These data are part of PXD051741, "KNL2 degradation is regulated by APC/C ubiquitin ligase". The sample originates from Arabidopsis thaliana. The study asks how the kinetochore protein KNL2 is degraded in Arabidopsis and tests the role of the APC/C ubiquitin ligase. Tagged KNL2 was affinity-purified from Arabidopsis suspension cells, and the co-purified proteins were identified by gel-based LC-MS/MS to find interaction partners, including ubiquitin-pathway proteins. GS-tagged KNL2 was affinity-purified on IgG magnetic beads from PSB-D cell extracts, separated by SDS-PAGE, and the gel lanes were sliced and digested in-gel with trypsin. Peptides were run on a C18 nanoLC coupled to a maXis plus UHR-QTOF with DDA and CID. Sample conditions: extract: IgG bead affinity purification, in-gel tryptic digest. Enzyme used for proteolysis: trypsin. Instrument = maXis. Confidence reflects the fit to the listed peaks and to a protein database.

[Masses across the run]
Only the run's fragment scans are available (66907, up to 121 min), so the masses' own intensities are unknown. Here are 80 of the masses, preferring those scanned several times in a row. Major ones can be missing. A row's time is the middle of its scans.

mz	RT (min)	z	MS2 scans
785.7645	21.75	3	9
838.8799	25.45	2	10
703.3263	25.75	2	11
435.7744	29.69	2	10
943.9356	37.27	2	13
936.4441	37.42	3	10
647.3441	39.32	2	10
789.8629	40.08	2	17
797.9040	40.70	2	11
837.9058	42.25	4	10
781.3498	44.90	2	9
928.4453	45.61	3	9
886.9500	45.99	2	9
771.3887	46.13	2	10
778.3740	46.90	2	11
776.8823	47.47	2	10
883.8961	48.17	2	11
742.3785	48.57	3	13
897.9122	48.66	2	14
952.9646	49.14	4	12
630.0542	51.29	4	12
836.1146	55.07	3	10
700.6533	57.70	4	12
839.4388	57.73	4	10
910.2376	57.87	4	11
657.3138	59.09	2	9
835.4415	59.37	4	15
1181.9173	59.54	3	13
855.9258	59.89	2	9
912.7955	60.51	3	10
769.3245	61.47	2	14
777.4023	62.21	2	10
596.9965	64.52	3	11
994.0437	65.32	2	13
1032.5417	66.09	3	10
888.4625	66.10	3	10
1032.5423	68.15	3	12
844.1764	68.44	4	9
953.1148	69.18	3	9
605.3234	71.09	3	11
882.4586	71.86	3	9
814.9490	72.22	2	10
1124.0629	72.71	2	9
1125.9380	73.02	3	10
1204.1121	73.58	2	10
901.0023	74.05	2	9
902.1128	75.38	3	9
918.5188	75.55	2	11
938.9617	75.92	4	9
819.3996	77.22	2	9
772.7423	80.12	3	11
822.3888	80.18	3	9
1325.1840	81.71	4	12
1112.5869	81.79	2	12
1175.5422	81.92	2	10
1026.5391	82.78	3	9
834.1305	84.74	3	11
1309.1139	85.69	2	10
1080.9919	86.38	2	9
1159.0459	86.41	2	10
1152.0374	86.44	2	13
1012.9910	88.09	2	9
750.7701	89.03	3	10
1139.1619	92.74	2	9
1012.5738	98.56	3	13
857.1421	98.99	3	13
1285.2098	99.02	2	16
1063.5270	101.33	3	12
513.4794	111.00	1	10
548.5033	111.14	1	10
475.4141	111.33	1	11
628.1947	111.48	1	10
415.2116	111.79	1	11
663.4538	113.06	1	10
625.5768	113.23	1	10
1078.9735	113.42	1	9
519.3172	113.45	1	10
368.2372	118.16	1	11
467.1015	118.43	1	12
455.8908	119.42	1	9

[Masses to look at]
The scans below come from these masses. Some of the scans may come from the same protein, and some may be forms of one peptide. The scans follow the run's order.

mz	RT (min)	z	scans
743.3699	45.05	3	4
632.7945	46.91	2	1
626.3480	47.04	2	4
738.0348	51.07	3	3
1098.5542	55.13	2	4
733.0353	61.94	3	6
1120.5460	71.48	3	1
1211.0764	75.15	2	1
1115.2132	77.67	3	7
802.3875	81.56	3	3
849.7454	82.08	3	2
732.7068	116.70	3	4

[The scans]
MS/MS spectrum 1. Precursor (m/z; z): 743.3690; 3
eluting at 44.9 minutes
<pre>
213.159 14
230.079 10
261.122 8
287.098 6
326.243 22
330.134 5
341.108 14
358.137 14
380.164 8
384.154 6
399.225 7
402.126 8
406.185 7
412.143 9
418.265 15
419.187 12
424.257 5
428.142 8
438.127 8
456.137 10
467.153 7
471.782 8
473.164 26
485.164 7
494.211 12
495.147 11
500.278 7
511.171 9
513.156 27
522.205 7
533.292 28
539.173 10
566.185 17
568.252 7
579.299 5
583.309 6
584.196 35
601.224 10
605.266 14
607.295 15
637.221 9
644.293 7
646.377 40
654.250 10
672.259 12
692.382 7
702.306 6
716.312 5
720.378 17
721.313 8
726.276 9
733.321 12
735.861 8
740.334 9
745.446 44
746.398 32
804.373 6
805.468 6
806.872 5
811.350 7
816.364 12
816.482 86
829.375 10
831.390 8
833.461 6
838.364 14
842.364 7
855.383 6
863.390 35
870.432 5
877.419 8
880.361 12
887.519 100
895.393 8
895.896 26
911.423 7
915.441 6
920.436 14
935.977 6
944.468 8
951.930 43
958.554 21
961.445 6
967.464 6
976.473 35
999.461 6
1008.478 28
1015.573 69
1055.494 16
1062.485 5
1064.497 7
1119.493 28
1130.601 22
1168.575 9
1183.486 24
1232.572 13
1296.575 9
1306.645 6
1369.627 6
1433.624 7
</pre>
Marked peaks: 213.16 = b2, 326.24 = b3, 419.19 = y3, 605.27 = y4, 733.32 = y5, 816.36 = y6-CH4SO, 838.36 = y13++, 863.39 = y14-CH4SO++, 880.36 = y6, 895.39 = y14++, 951.93 = y15++, 976.47 = y16-CH4SO++, 999.46 = y16-H2O++, 1008.48 = y16++, 1119.49 = y9-CH4SO, 1183.49 = y9, 1232.57 = y10-CH4SO, 1296.58 = y10, 1369.63 = y11-CH4SO, 1433.62 = y11
Candidate peptides:
#1 VLLLNNQHLGM[Oxidation]VM[Oxidation]QWEDR (high, 99%)

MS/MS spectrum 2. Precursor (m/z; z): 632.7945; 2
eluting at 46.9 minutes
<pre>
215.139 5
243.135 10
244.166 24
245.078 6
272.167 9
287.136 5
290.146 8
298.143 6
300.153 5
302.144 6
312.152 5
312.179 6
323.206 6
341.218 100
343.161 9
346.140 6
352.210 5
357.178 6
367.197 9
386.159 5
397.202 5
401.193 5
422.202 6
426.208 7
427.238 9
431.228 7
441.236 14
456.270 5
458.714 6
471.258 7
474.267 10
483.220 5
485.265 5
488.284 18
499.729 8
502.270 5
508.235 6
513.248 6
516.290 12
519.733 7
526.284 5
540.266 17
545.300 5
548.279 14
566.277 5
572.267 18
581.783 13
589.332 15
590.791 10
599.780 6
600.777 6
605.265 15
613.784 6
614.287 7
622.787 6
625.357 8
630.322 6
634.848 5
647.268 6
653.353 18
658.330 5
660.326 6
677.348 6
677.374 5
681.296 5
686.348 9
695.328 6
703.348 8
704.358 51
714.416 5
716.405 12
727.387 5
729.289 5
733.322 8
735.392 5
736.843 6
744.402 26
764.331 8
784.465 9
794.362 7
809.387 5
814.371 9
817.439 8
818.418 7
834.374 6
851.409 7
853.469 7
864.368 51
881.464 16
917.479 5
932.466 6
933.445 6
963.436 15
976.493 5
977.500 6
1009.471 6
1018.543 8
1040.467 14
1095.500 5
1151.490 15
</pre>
Marked peaks: 290.15 = y2, 605.27 = y4, 660.33 = b6, 733.32 = y5, 864.37 = y6, 963.44 = y7, 1151.49 = y9
Candidate peptides:
#1 LGMVMQWEDR (fairly high, 90%)

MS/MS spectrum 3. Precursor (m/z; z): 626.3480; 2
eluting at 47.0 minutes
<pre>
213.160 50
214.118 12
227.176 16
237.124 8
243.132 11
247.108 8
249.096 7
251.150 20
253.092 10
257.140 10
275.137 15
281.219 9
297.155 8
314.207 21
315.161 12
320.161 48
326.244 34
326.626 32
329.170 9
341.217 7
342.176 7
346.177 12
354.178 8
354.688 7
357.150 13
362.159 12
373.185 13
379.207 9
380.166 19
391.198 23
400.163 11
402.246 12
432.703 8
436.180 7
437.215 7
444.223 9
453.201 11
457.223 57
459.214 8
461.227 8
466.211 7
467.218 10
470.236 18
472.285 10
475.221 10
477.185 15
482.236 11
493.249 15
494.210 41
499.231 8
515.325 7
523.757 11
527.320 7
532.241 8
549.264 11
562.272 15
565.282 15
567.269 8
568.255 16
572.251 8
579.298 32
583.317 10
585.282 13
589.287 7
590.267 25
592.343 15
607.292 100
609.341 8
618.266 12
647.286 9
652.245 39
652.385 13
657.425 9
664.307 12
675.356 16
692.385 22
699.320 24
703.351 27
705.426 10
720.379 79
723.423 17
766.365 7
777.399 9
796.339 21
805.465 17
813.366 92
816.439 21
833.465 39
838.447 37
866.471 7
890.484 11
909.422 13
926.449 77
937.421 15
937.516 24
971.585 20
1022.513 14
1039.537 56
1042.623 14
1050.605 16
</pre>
Relative to scan 1, the neutral mass is about 976.40 Da lighter. Shared peaks include that scan's b2 and b3. Shifted by that mass: that scan's y11 to 457.22 (y4 here).
Marked peaks: 213.16 = b2, 320.16 = y3, 326.24 = b3, 341.22 = internal LLN, 342.18 = internal LNN, 357.15 = internal NNQ, 379.21 = internal QHL, 380.17 = internal NQH, 457.22 = y4, 470.24 = internal LNNQ, 493.25 = internal NQHL, 494.21 = internal NNQH, 568.26 = y5-NH3, 585.28 = y5, 699.32 = y6, 796.34 = y7-NH3, 813.37 = y7, 909.42 = y8-NH3, 926.45 = y8, 1022.51 = y9-NH3, 1039.54 = y9
Candidate peptides:
#1 VLLLNNQHLGM (high, 99%)

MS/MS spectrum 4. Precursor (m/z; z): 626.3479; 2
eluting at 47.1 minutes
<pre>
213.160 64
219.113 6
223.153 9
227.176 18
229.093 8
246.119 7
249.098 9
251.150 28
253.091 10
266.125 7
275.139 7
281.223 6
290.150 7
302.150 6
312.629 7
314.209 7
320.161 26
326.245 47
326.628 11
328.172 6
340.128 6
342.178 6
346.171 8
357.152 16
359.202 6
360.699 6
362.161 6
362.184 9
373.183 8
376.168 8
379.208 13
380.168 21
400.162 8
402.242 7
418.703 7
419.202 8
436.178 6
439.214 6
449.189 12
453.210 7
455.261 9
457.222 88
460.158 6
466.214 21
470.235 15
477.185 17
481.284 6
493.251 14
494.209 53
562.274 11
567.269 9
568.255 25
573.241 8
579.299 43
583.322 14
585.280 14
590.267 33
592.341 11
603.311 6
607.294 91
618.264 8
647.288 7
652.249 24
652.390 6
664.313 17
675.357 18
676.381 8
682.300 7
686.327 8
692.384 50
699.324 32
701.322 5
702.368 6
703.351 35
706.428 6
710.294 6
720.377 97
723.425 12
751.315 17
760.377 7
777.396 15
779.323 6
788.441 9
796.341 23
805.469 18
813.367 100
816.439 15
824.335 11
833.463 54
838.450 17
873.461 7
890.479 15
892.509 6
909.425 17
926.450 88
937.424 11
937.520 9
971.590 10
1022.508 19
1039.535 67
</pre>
Same precursor as scan 3 and at about the same time. Recurring here: scan 3's b3, y3, y4, y5, y6, y7, y8 and y9.
Marked peaks: 213.16 = b2, 320.16 = y3, 326.25 = b3, 342.18 = internal LNN, 357.15 = internal NNQ, 379.21 = internal QHL, 380.17 = internal NQH, 439.21 = y4-H2O, 455.26 = internal LLNN, 457.22 = y4, 470.24 = internal LNNQ, 493.25 = internal NQHL, 494.21 = internal NNQH, 568.26 = y5-NH3, 585.28 = y5, 682.30 = y6-NH3, 699.32 = y6, 796.34 = y7-NH3, 813.37 = y7, 909.43 = y8-NH3, 926.45 = y8, 1022.51 = y9-NH3, 1039.54 = y9
Candidate peptides:
#1 VLLLNNQHLGM (high, 99%)

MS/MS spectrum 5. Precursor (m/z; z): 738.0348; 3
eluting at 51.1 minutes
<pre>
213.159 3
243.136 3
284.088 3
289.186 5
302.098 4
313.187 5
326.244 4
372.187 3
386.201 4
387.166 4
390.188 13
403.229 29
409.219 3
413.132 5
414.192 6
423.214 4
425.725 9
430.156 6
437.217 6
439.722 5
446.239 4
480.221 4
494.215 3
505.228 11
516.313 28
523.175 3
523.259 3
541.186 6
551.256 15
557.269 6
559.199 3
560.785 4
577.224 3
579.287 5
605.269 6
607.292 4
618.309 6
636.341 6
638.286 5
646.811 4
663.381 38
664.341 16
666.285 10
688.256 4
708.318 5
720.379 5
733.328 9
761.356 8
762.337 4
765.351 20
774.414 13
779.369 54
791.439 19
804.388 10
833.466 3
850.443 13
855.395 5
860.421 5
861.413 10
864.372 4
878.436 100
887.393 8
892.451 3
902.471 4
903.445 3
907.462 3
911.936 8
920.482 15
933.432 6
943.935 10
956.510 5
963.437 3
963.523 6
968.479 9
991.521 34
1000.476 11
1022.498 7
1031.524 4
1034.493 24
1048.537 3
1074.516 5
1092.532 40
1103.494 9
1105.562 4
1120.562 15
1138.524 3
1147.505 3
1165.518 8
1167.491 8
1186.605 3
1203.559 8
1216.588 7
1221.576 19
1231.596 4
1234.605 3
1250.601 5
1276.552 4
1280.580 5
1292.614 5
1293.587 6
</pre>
Marked peaks: 213.16 = internal VL, 243.14 = internal LE, 289.19 = y3, 386.20 = y4-NH3, 390.19 = b7++, 403.23 = y4, 409.22 = a4, 430.16 = internal EGNE, 437.22 = b4, 439.72 = b8++, 446.24 = internal FINA, 480.22 = internal HNID, 516.31 = y5, 523.26 = a5, 551.26 = b5, 560.79 = b10++, 636.34 = a6, 663.38 = y6, 664.34 = b6, 761.36 = b7-H2O, 762.34 = b7-NH3, 774.41 = y7-NH3, 779.37 = b7, 791.44 = y7, 850.44 = a8, 860.42 = b8-H2O, 861.41 = b8-NH3, 878.44 = b8, 902.47 = y8-H2O, 920.48 = y8, 963.52 = a9, 991.52 = b9, 1074.52 = y10-NH3, 1120.56 = b10, 1203.56 = y11-NH3
Candidate peptides:
#1 LGEHNIDVLEGNEQFINAAK isolated at M+1 (fairly high, 90%)

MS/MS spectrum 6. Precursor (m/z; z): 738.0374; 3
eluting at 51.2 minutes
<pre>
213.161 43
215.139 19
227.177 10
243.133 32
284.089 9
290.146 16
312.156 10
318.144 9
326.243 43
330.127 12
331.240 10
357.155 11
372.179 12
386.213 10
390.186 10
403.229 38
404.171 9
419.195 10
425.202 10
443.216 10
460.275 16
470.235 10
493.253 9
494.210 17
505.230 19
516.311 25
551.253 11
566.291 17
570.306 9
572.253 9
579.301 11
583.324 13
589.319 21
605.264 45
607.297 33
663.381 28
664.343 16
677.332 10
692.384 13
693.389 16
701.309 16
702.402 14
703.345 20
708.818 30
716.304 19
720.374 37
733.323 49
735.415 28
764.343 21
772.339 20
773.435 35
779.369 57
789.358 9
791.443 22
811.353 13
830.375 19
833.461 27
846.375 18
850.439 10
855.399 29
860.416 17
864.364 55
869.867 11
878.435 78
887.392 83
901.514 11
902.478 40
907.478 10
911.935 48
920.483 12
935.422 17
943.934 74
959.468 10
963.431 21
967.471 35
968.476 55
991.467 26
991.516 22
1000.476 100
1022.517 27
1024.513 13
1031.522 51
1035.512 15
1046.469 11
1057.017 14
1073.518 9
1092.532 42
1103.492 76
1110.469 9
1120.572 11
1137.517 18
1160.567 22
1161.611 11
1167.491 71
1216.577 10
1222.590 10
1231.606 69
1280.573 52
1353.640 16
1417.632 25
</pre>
Compared with scan 1, the neutral mass is about 15.99 Da lighter. The peaks in common include that scan's b2, b3, y4 and y5. Moved by the same mass, divided by the ion's charge: scan 1's y6 to 864.36, y9 to 1167.49, y10 to 1280.57, y11 to 1417.63, y13++ to 830.38.
Marked peaks: 213.16 = b2, 290.15 = y2, 326.24 = b3, 470.24 = internal LNNQ, 493.25 = internal NQHL, 494.21 = internal NNQH, 605.26 = y4, 716.30 = y5-NH3, 733.32 = y5, 764.34 = y12-H2O++, 830.38 = y13++, 864.36 = y6, 887.39 = y14++, 911.94 = y15-CH4SO++, 935.42 = y15-NH3++, 943.93 = y15++, 963.43 = y7, 968.48 = y16-CH4SO++, 991.47 = y16-H2O++, 1000.48 = y16++, 1046.47 = y8-CH4SO, 1057.02 = y17++, 1103.49 = y9-CH4SO, 1110.47 = y8, 1167.49 = y9, 1216.58 = y10-CH4SO, 1280.57 = y10, 1353.64 = y11-CH4SO, 1417.63 = y11
Candidate peptides:
#1 VLLLNNQHLGM[Oxidation]VMQWEDR (high, 99%)

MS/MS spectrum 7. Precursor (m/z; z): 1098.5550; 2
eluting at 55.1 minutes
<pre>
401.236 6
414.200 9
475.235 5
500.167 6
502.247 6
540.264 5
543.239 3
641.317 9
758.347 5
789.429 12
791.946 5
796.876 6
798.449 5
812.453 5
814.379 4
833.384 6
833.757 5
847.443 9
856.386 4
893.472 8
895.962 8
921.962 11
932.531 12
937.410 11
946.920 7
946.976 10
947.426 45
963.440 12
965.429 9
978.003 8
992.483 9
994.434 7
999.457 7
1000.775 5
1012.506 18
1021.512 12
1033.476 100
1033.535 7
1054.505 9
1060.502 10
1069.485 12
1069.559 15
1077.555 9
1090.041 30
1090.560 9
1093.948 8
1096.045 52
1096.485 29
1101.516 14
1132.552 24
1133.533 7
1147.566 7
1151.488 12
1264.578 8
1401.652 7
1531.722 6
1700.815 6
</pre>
Against scan 6, the neutral mass is about 15.99 Da lighter. Shared peaks include that scan's y7. Moved by the same mass, divided by the ion's charge: scan 6's y9 to 1151.49, y10 to 1264.58, y11 to 1401.65, y16++ to 992.48.
Marked peaks: 932.53 = b8, 963.44 = y7, 992.48 = y16++, 1090.04 = p-NH3++, 1151.49 = y9, 1264.58 = y10, 1401.65 = y11
Candidate peptides:
#1 VLLLNNQHLGMVMQWEDR (fairly high, 90%)

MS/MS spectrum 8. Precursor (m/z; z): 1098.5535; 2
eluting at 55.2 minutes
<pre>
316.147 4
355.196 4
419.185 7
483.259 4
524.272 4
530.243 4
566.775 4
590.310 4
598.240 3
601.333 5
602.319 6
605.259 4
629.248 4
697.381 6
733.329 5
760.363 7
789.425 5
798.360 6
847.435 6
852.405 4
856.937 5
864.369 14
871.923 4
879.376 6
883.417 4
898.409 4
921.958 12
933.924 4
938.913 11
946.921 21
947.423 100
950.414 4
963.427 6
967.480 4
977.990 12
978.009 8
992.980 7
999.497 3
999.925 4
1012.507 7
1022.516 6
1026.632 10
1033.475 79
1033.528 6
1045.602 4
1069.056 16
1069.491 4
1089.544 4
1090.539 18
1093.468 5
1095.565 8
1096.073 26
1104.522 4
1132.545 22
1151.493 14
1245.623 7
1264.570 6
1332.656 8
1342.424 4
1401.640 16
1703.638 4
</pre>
The same precursor as scan 7 and at about the same time. Recurring here: that scan's y7, y9, y10 and y11.
Marked peaks: 419.19 = y3, 605.26 = y4, 733.33 = y5, 864.37 = y6, 879.38 = y14++, 963.43 = y7, 1045.60 = b9, 1089.54 = p-H2O++, 1151.49 = y9, 1264.57 = y10, 1401.64 = y11
Candidate peptides:
#1 VLLLNNQHLGMVMQWEDR (fairly high, 90%)

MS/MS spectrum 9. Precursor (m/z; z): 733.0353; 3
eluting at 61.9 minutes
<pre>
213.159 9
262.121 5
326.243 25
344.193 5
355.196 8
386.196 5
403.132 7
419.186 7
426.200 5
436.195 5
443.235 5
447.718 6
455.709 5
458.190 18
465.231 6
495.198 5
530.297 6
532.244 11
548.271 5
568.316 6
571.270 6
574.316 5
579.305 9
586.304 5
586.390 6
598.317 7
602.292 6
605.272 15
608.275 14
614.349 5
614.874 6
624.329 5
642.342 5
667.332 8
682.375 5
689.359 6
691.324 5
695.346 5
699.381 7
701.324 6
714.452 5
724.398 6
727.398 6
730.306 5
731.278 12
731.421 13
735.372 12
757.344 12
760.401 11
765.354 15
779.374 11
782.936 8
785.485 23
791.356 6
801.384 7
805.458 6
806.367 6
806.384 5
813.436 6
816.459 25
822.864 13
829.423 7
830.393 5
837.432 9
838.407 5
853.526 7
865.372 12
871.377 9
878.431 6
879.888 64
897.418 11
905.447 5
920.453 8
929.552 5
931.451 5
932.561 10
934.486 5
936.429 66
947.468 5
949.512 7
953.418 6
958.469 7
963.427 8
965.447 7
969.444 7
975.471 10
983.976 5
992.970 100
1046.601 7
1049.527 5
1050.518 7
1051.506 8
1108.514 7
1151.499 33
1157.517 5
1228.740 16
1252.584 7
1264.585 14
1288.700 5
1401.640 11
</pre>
Against scan 7, this peptide measures about 0.99 Da heavier. Recurring here: scan 7's y7, y9, y10 and y11. Shifted by that mass, divided by the ion's charge: that scan's y16++ to 992.97.
Marked peaks: 213.16 = b2, 326.24 = b3, 419.19 = y3, 495.20 = internal NN[Deamidated]QH, 605.27 = y4, 701.32 = y11++, 765.35 = y12++, 822.86 = y13++, 871.38 = y14-NH3++, 879.89 = y14++, 936.43 = y15++, 963.43 = y7, 983.98 = y16-H2O++, 992.97 = y16++, 1046.60 = b9, 1049.53 = y17++, 1151.50 = y9, 1264.59 = y10, 1401.64 = y11
Candidate peptides:
#1 VLLLNN[Deamidated]QHLGMVMQWEDR (fairly high, 95%)

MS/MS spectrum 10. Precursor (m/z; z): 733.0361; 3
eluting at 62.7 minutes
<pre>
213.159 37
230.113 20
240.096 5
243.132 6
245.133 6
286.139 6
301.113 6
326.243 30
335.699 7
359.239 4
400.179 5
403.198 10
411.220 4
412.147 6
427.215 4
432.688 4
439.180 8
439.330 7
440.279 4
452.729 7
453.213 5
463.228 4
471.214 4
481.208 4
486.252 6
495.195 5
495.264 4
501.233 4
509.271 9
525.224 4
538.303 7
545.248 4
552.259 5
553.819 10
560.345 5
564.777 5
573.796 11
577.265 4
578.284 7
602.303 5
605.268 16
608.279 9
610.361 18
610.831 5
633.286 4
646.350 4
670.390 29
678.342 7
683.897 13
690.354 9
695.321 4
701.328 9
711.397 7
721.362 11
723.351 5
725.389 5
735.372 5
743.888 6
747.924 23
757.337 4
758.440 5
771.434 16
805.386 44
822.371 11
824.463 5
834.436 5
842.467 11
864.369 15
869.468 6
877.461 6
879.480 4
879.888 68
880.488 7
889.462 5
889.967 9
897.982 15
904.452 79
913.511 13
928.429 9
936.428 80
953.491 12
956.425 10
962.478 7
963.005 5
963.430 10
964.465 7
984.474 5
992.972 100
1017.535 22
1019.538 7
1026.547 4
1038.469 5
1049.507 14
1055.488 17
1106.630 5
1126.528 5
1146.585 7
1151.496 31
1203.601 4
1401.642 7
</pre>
The same precursor as scan 9. A modification may sit on another residue here, which would move the fragments between the two sites. Shared peaks include that scan's y7, y9, y11, y11++, y14++, y15++, y16++ and y17++.
Marked peaks: 213.16 = b2, 326.24 = b3, 432.69 = y6++, 439.33 = b4, 495.20 = internal N[Deamidated]NQH, 605.27 = y4, 701.33 = y11++, 822.37 = y13++, 864.37 = y6, 879.89 = y14++, 889.97 = b15++, 936.43 = y15++, 963.43 = y7, 984.47 = y16-NH3++, 992.97 = y16++, 1049.51 = y17++, 1151.50 = y9, 1401.64 = y11
Candidate peptides:
#1 VLLLN[Deamidated]NQHLGMVMQWEDR (fairly high, 85%)
#2 VLLLNN[Deamidated]QHLGMVMQWEDR (very low, 10%)

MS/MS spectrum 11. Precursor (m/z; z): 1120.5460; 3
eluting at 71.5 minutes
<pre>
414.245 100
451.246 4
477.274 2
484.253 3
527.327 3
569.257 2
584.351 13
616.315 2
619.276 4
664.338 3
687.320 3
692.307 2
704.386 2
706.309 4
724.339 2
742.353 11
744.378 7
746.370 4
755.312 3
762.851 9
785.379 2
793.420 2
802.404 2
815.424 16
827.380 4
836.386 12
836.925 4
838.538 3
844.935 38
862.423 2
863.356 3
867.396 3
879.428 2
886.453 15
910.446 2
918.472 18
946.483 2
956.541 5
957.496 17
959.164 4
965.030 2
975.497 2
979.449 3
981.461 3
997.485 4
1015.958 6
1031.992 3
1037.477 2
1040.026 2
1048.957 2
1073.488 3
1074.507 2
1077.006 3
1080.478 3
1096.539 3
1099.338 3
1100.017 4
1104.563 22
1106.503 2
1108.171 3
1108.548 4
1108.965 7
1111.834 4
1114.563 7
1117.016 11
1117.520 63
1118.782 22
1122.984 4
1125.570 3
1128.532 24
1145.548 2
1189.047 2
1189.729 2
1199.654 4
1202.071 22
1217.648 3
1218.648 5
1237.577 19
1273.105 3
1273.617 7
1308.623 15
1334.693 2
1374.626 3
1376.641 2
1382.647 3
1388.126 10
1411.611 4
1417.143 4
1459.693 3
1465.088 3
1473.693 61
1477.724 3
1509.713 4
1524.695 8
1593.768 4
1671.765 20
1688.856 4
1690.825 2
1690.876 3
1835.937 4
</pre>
Marked peaks: 414.25 = y4, 527.33 = y5, 584.35 = y6, 706.31 = b13++, 724.34 = b7-H2O, 742.35 = b7, 744.38 = y7, 762.85 = b14++, 815.42 = y8, 827.38 = b15-H2O++, 836.39 = b15++, 844.94 = y16++, 886.45 = y9, 910.45 = b9, 918.47 = y17++, 957.50 = y10, 1104.56 = y11, 1128.53 = b20++, 1202.07 = b21++, 1217.65 = y12, 1237.58 = b22++, 1273.11 = b23++, 1273.62 = b23++ M+1, 1308.62 = b24++, 1411.61 = b13, 1417.14 = b26++, 1473.69 = b27++, 1524.70 = b14, 1671.77 = b15, 1688.86 = y16, 1835.94 = y17
Candidate peptides:
#1 AHTFLGDPAQEDEIFPNM[Oxidation]LLFAAAC[Carbamidomethyl]GIPAAR (fairly high, 90%)

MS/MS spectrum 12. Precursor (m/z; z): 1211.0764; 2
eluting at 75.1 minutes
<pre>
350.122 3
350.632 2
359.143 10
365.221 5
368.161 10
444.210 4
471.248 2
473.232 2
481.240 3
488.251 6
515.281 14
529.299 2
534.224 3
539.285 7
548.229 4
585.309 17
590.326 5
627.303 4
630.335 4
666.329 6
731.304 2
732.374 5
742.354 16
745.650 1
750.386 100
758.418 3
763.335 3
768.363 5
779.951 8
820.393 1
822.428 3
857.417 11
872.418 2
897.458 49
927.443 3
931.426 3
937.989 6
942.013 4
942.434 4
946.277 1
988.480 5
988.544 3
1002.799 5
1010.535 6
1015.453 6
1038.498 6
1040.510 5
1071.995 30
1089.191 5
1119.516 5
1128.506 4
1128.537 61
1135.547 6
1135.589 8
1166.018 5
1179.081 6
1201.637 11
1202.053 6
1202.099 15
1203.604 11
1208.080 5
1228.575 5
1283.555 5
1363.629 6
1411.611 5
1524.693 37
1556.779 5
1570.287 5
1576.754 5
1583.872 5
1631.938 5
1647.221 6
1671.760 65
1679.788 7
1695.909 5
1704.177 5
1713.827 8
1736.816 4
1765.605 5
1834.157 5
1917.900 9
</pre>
Relative to scan 11, the neutral mass is about 938.48 Da lighter. Recurring here: scan 11's b7, b13, b14, b15 and b20++. Shifted by that mass: scan 11's y16 to 750.39 (y6 here), y17 to 897.46 (y7 here).
Marked peaks: 488.25 = internal NM[Oxidation]LL, 539.29 = y4, 585.31 = internal PNM[Oxidation]LL, 742.35 = b7, 750.39 = y6, 897.46 = y7, 1010.54 = y8, 1015.45 = b18++, 1038.50 = b10, 1072.00 = b19++, 1119.52 = b20-H2O++, 1128.54 = b20++, 1179.08 = p-CH4SO++, 1202.05 = p-H2O++, 1411.61 = b13, 1524.69 = b14, 1671.76 = b15, 1679.79 = y14
Candidate peptides:
#1 AHTFLGDPAQEDEIFPNM[Oxidation]LLF (fairly high, 90%)

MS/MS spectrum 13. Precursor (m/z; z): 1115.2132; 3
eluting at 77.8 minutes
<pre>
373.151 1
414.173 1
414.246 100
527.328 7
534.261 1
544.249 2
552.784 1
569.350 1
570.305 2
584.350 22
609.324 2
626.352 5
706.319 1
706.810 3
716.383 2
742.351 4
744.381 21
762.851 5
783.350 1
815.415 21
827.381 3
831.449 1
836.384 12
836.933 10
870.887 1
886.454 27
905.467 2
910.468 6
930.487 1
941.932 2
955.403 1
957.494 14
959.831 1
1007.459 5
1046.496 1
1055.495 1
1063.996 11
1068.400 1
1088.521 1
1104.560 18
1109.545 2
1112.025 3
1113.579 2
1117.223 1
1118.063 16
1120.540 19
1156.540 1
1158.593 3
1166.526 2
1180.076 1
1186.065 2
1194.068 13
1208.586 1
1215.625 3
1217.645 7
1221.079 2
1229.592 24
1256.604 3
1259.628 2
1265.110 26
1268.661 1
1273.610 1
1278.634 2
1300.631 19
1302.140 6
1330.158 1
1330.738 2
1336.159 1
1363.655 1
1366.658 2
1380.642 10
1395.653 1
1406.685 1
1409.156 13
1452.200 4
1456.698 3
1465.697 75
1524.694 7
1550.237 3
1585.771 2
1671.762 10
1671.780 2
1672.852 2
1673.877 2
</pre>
Against scan 11, this peptide measures about 16.00 Da lighter. The peaks in common include scan 11's y5, y6, y7, y8, y9, y10, y11 and y12. Moved by the same mass, divided by the ion's charge: that scan's b20++ to 1120.54, b21++ to 1194.07, b22++ to 1229.59, b23++ to 1265.11, b24++ to 1300.63.
Marked peaks: 414.25 = y4, 527.33 = y5, 552.78 = y11++, 570.31 = b5, 584.35 = y6, 609.32 = y12++, 716.38 = internal PNMLLF, 742.35 = b7, 744.38 = y7, 762.85 = b14++, 815.42 = y8, 827.38 = b15-H2O++, 836.38 = b15++, 836.93 = y16++, 886.45 = y9, 910.47 = y17++, 941.93 = b17++, 957.49 = y10, 1007.46 = b18++, 1064.00 = b19++, 1104.56 = y11, 1109.55 = p-NH3+++, 1112.03 = b20-NH3++, 1120.54 = b20++, 1194.07 = b21++, 1208.59 = y22-H2O++, 1217.65 = y12, 1221.08 = b22-NH3++, 1229.59 = b22++, 1256.60 = b23-NH3++, 1265.11 = b23++, 1300.63 = b24++, 1330.74 = y13, 1380.64 = b25++, 1409.16 = b26++, 1456.70 = b27-H2O++, 1465.70 = b27++, 1524.69 = b14, 1671.76 = b15, 1672.85 = y16
Candidate peptides:
#1 AHTFLGDPAQEDEIFPNMLLFAAAC[Carbamidomethyl]GIPAAR (high, 99%)

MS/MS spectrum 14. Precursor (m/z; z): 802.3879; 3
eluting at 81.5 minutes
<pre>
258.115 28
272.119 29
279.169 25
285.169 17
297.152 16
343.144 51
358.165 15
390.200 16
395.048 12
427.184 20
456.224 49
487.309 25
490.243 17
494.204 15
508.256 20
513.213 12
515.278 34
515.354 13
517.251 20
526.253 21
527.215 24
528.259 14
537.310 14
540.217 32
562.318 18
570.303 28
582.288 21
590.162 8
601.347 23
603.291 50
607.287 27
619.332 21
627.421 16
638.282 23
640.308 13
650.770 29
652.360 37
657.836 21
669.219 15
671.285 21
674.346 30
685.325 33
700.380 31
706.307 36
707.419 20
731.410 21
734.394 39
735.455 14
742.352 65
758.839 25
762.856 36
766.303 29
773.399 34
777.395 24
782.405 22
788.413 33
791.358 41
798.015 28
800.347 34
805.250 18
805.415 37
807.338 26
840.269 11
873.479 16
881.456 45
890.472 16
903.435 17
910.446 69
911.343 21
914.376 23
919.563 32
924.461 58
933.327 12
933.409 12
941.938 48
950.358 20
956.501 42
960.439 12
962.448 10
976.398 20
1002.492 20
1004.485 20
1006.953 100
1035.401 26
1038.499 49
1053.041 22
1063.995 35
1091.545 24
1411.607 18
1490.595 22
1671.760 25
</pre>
Relative to scan 12, this peptide measures about 16.00 Da lighter. The peaks in common include scan 12's b7, b10, b13 and b15. Moved by the same mass, divided by the ion's charge: that scan's b19++ to 1064.00, y6 to 734.39, y7 to 881.46.
Marked peaks: 279.17 = y2, 343.14 = internal PNM, 390.20 = internal EIF, 456.22 = internal PNML, 570.30 = b5, 706.31 = b13++, 734.39 = y6, 742.35 = b7, 762.86 = b14++, 881.46 = y7, 910.45 = b9, 933.41 = b17-NH3++, 941.94 = b17++, 1038.50 = b10, 1064.00 = b19++, 1411.61 = b13, 1671.76 = b15
Candidate peptides:
#1 AHTFLGDPAQEDEIFPNMLLF (fairly high, 90%)

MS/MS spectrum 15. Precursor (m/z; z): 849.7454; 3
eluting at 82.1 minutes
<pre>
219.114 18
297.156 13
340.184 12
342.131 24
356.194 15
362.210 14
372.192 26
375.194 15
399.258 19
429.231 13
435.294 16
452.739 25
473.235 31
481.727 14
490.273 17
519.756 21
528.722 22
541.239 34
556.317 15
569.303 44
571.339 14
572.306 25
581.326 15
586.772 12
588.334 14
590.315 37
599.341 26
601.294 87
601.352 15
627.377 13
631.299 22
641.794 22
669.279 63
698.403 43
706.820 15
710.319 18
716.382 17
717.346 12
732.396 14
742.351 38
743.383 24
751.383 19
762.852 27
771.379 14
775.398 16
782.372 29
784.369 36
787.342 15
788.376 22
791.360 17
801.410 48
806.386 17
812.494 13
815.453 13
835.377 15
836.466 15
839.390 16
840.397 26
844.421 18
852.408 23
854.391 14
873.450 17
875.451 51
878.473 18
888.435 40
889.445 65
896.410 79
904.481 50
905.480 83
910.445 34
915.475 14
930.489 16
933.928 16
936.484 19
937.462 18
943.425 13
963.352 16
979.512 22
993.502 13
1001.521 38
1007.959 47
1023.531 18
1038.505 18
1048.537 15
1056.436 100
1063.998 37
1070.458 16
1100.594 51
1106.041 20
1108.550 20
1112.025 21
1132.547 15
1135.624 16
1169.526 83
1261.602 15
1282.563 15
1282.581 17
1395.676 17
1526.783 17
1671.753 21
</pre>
Compared with scan 14, the neutral mass is about 142.07 Da heavier. Recurring here: that scan's b7, b9, b10, b14++, b15 and b19++. Moved by the same mass: scan 14's y7 to 1023.53 (y9 here).
Marked peaks: 519.76 = b10++, 641.79 = b12++, 742.35 = b7, 762.85 = b14++, 839.39 = b8, 910.45 = b9, 1023.53 = y9, 1038.51 = b10, 1064.00 = b19++, 1112.03 = b20-NH3++, 1282.56 = b12, 1671.75 = b15
Candidate peptides:
#1 AHTFLGDPAQEDEIFPNMLLFAA (fairly high, 85%)

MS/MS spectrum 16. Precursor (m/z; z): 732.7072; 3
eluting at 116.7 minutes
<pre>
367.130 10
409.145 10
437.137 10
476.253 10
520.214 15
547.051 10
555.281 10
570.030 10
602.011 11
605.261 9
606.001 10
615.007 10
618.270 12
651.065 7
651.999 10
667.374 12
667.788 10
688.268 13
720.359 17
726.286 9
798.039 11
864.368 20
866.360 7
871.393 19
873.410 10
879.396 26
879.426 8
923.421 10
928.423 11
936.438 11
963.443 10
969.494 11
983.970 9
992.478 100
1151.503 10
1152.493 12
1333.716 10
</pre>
The same neutral mass as scan 7, in a different charge state, but 62 min later. Shared peaks include that scan's y7, y9 and y16++.
Marked peaks: 605.26 = y4, 864.37 = y6, 879.40 = y14++, 963.44 = y7, 983.97 = y16-NH3++, 992.48 = y16++, 1151.50 = y9
Candidate peptides:
#1 VLLLNNQHLGMVMQWEDR (fairly high, 90%)

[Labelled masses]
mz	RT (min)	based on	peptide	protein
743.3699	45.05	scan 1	VLLLNNQHLGM[Oxidation]VM[Oxidation]QWEDR	ALS
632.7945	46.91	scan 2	LGMVMQWEDR	ALS
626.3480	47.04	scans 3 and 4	VLLLNNQHLGM	ALS
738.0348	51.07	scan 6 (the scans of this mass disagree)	VLLLNNQHLGM[Oxidation]VMQWEDR	ALS
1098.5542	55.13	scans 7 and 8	VLLLNNQHLGMVMQWEDR	ALS
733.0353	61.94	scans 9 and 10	VLLLNN[Deamidated]QHLGMVMQWEDR	ALS
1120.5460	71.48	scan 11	AHTFLGDPAQEDEIFPNM[Oxidation]LLFAAAC[Carbamidomethyl]GIPAAR	ALS
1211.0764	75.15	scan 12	AHTFLGDPAQEDEIFPNM[Oxidation]LLF	ALS
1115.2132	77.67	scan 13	AHTFLGDPAQEDEIFPNMLLFAAAC[Carbamidomethyl]GIPAAR	ALS
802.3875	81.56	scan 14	AHTFLGDPAQEDEIFPNMLLF	ALS
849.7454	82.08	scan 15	AHTFLGDPAQEDEIFPNMLLFAA	ALS
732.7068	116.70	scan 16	VLLLNNQHLGMVMQWEDR	ALS

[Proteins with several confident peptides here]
- Scans 1, 2, 3, 4, 6, 7, 8, 9, 10, 11, 12, 13, 14, 15 and 16: 6 peptides of Acetolactate synthase, chloroplastic (ALS, P17597). These scans cover residues 560-577 and 584-614 of its 670 residues.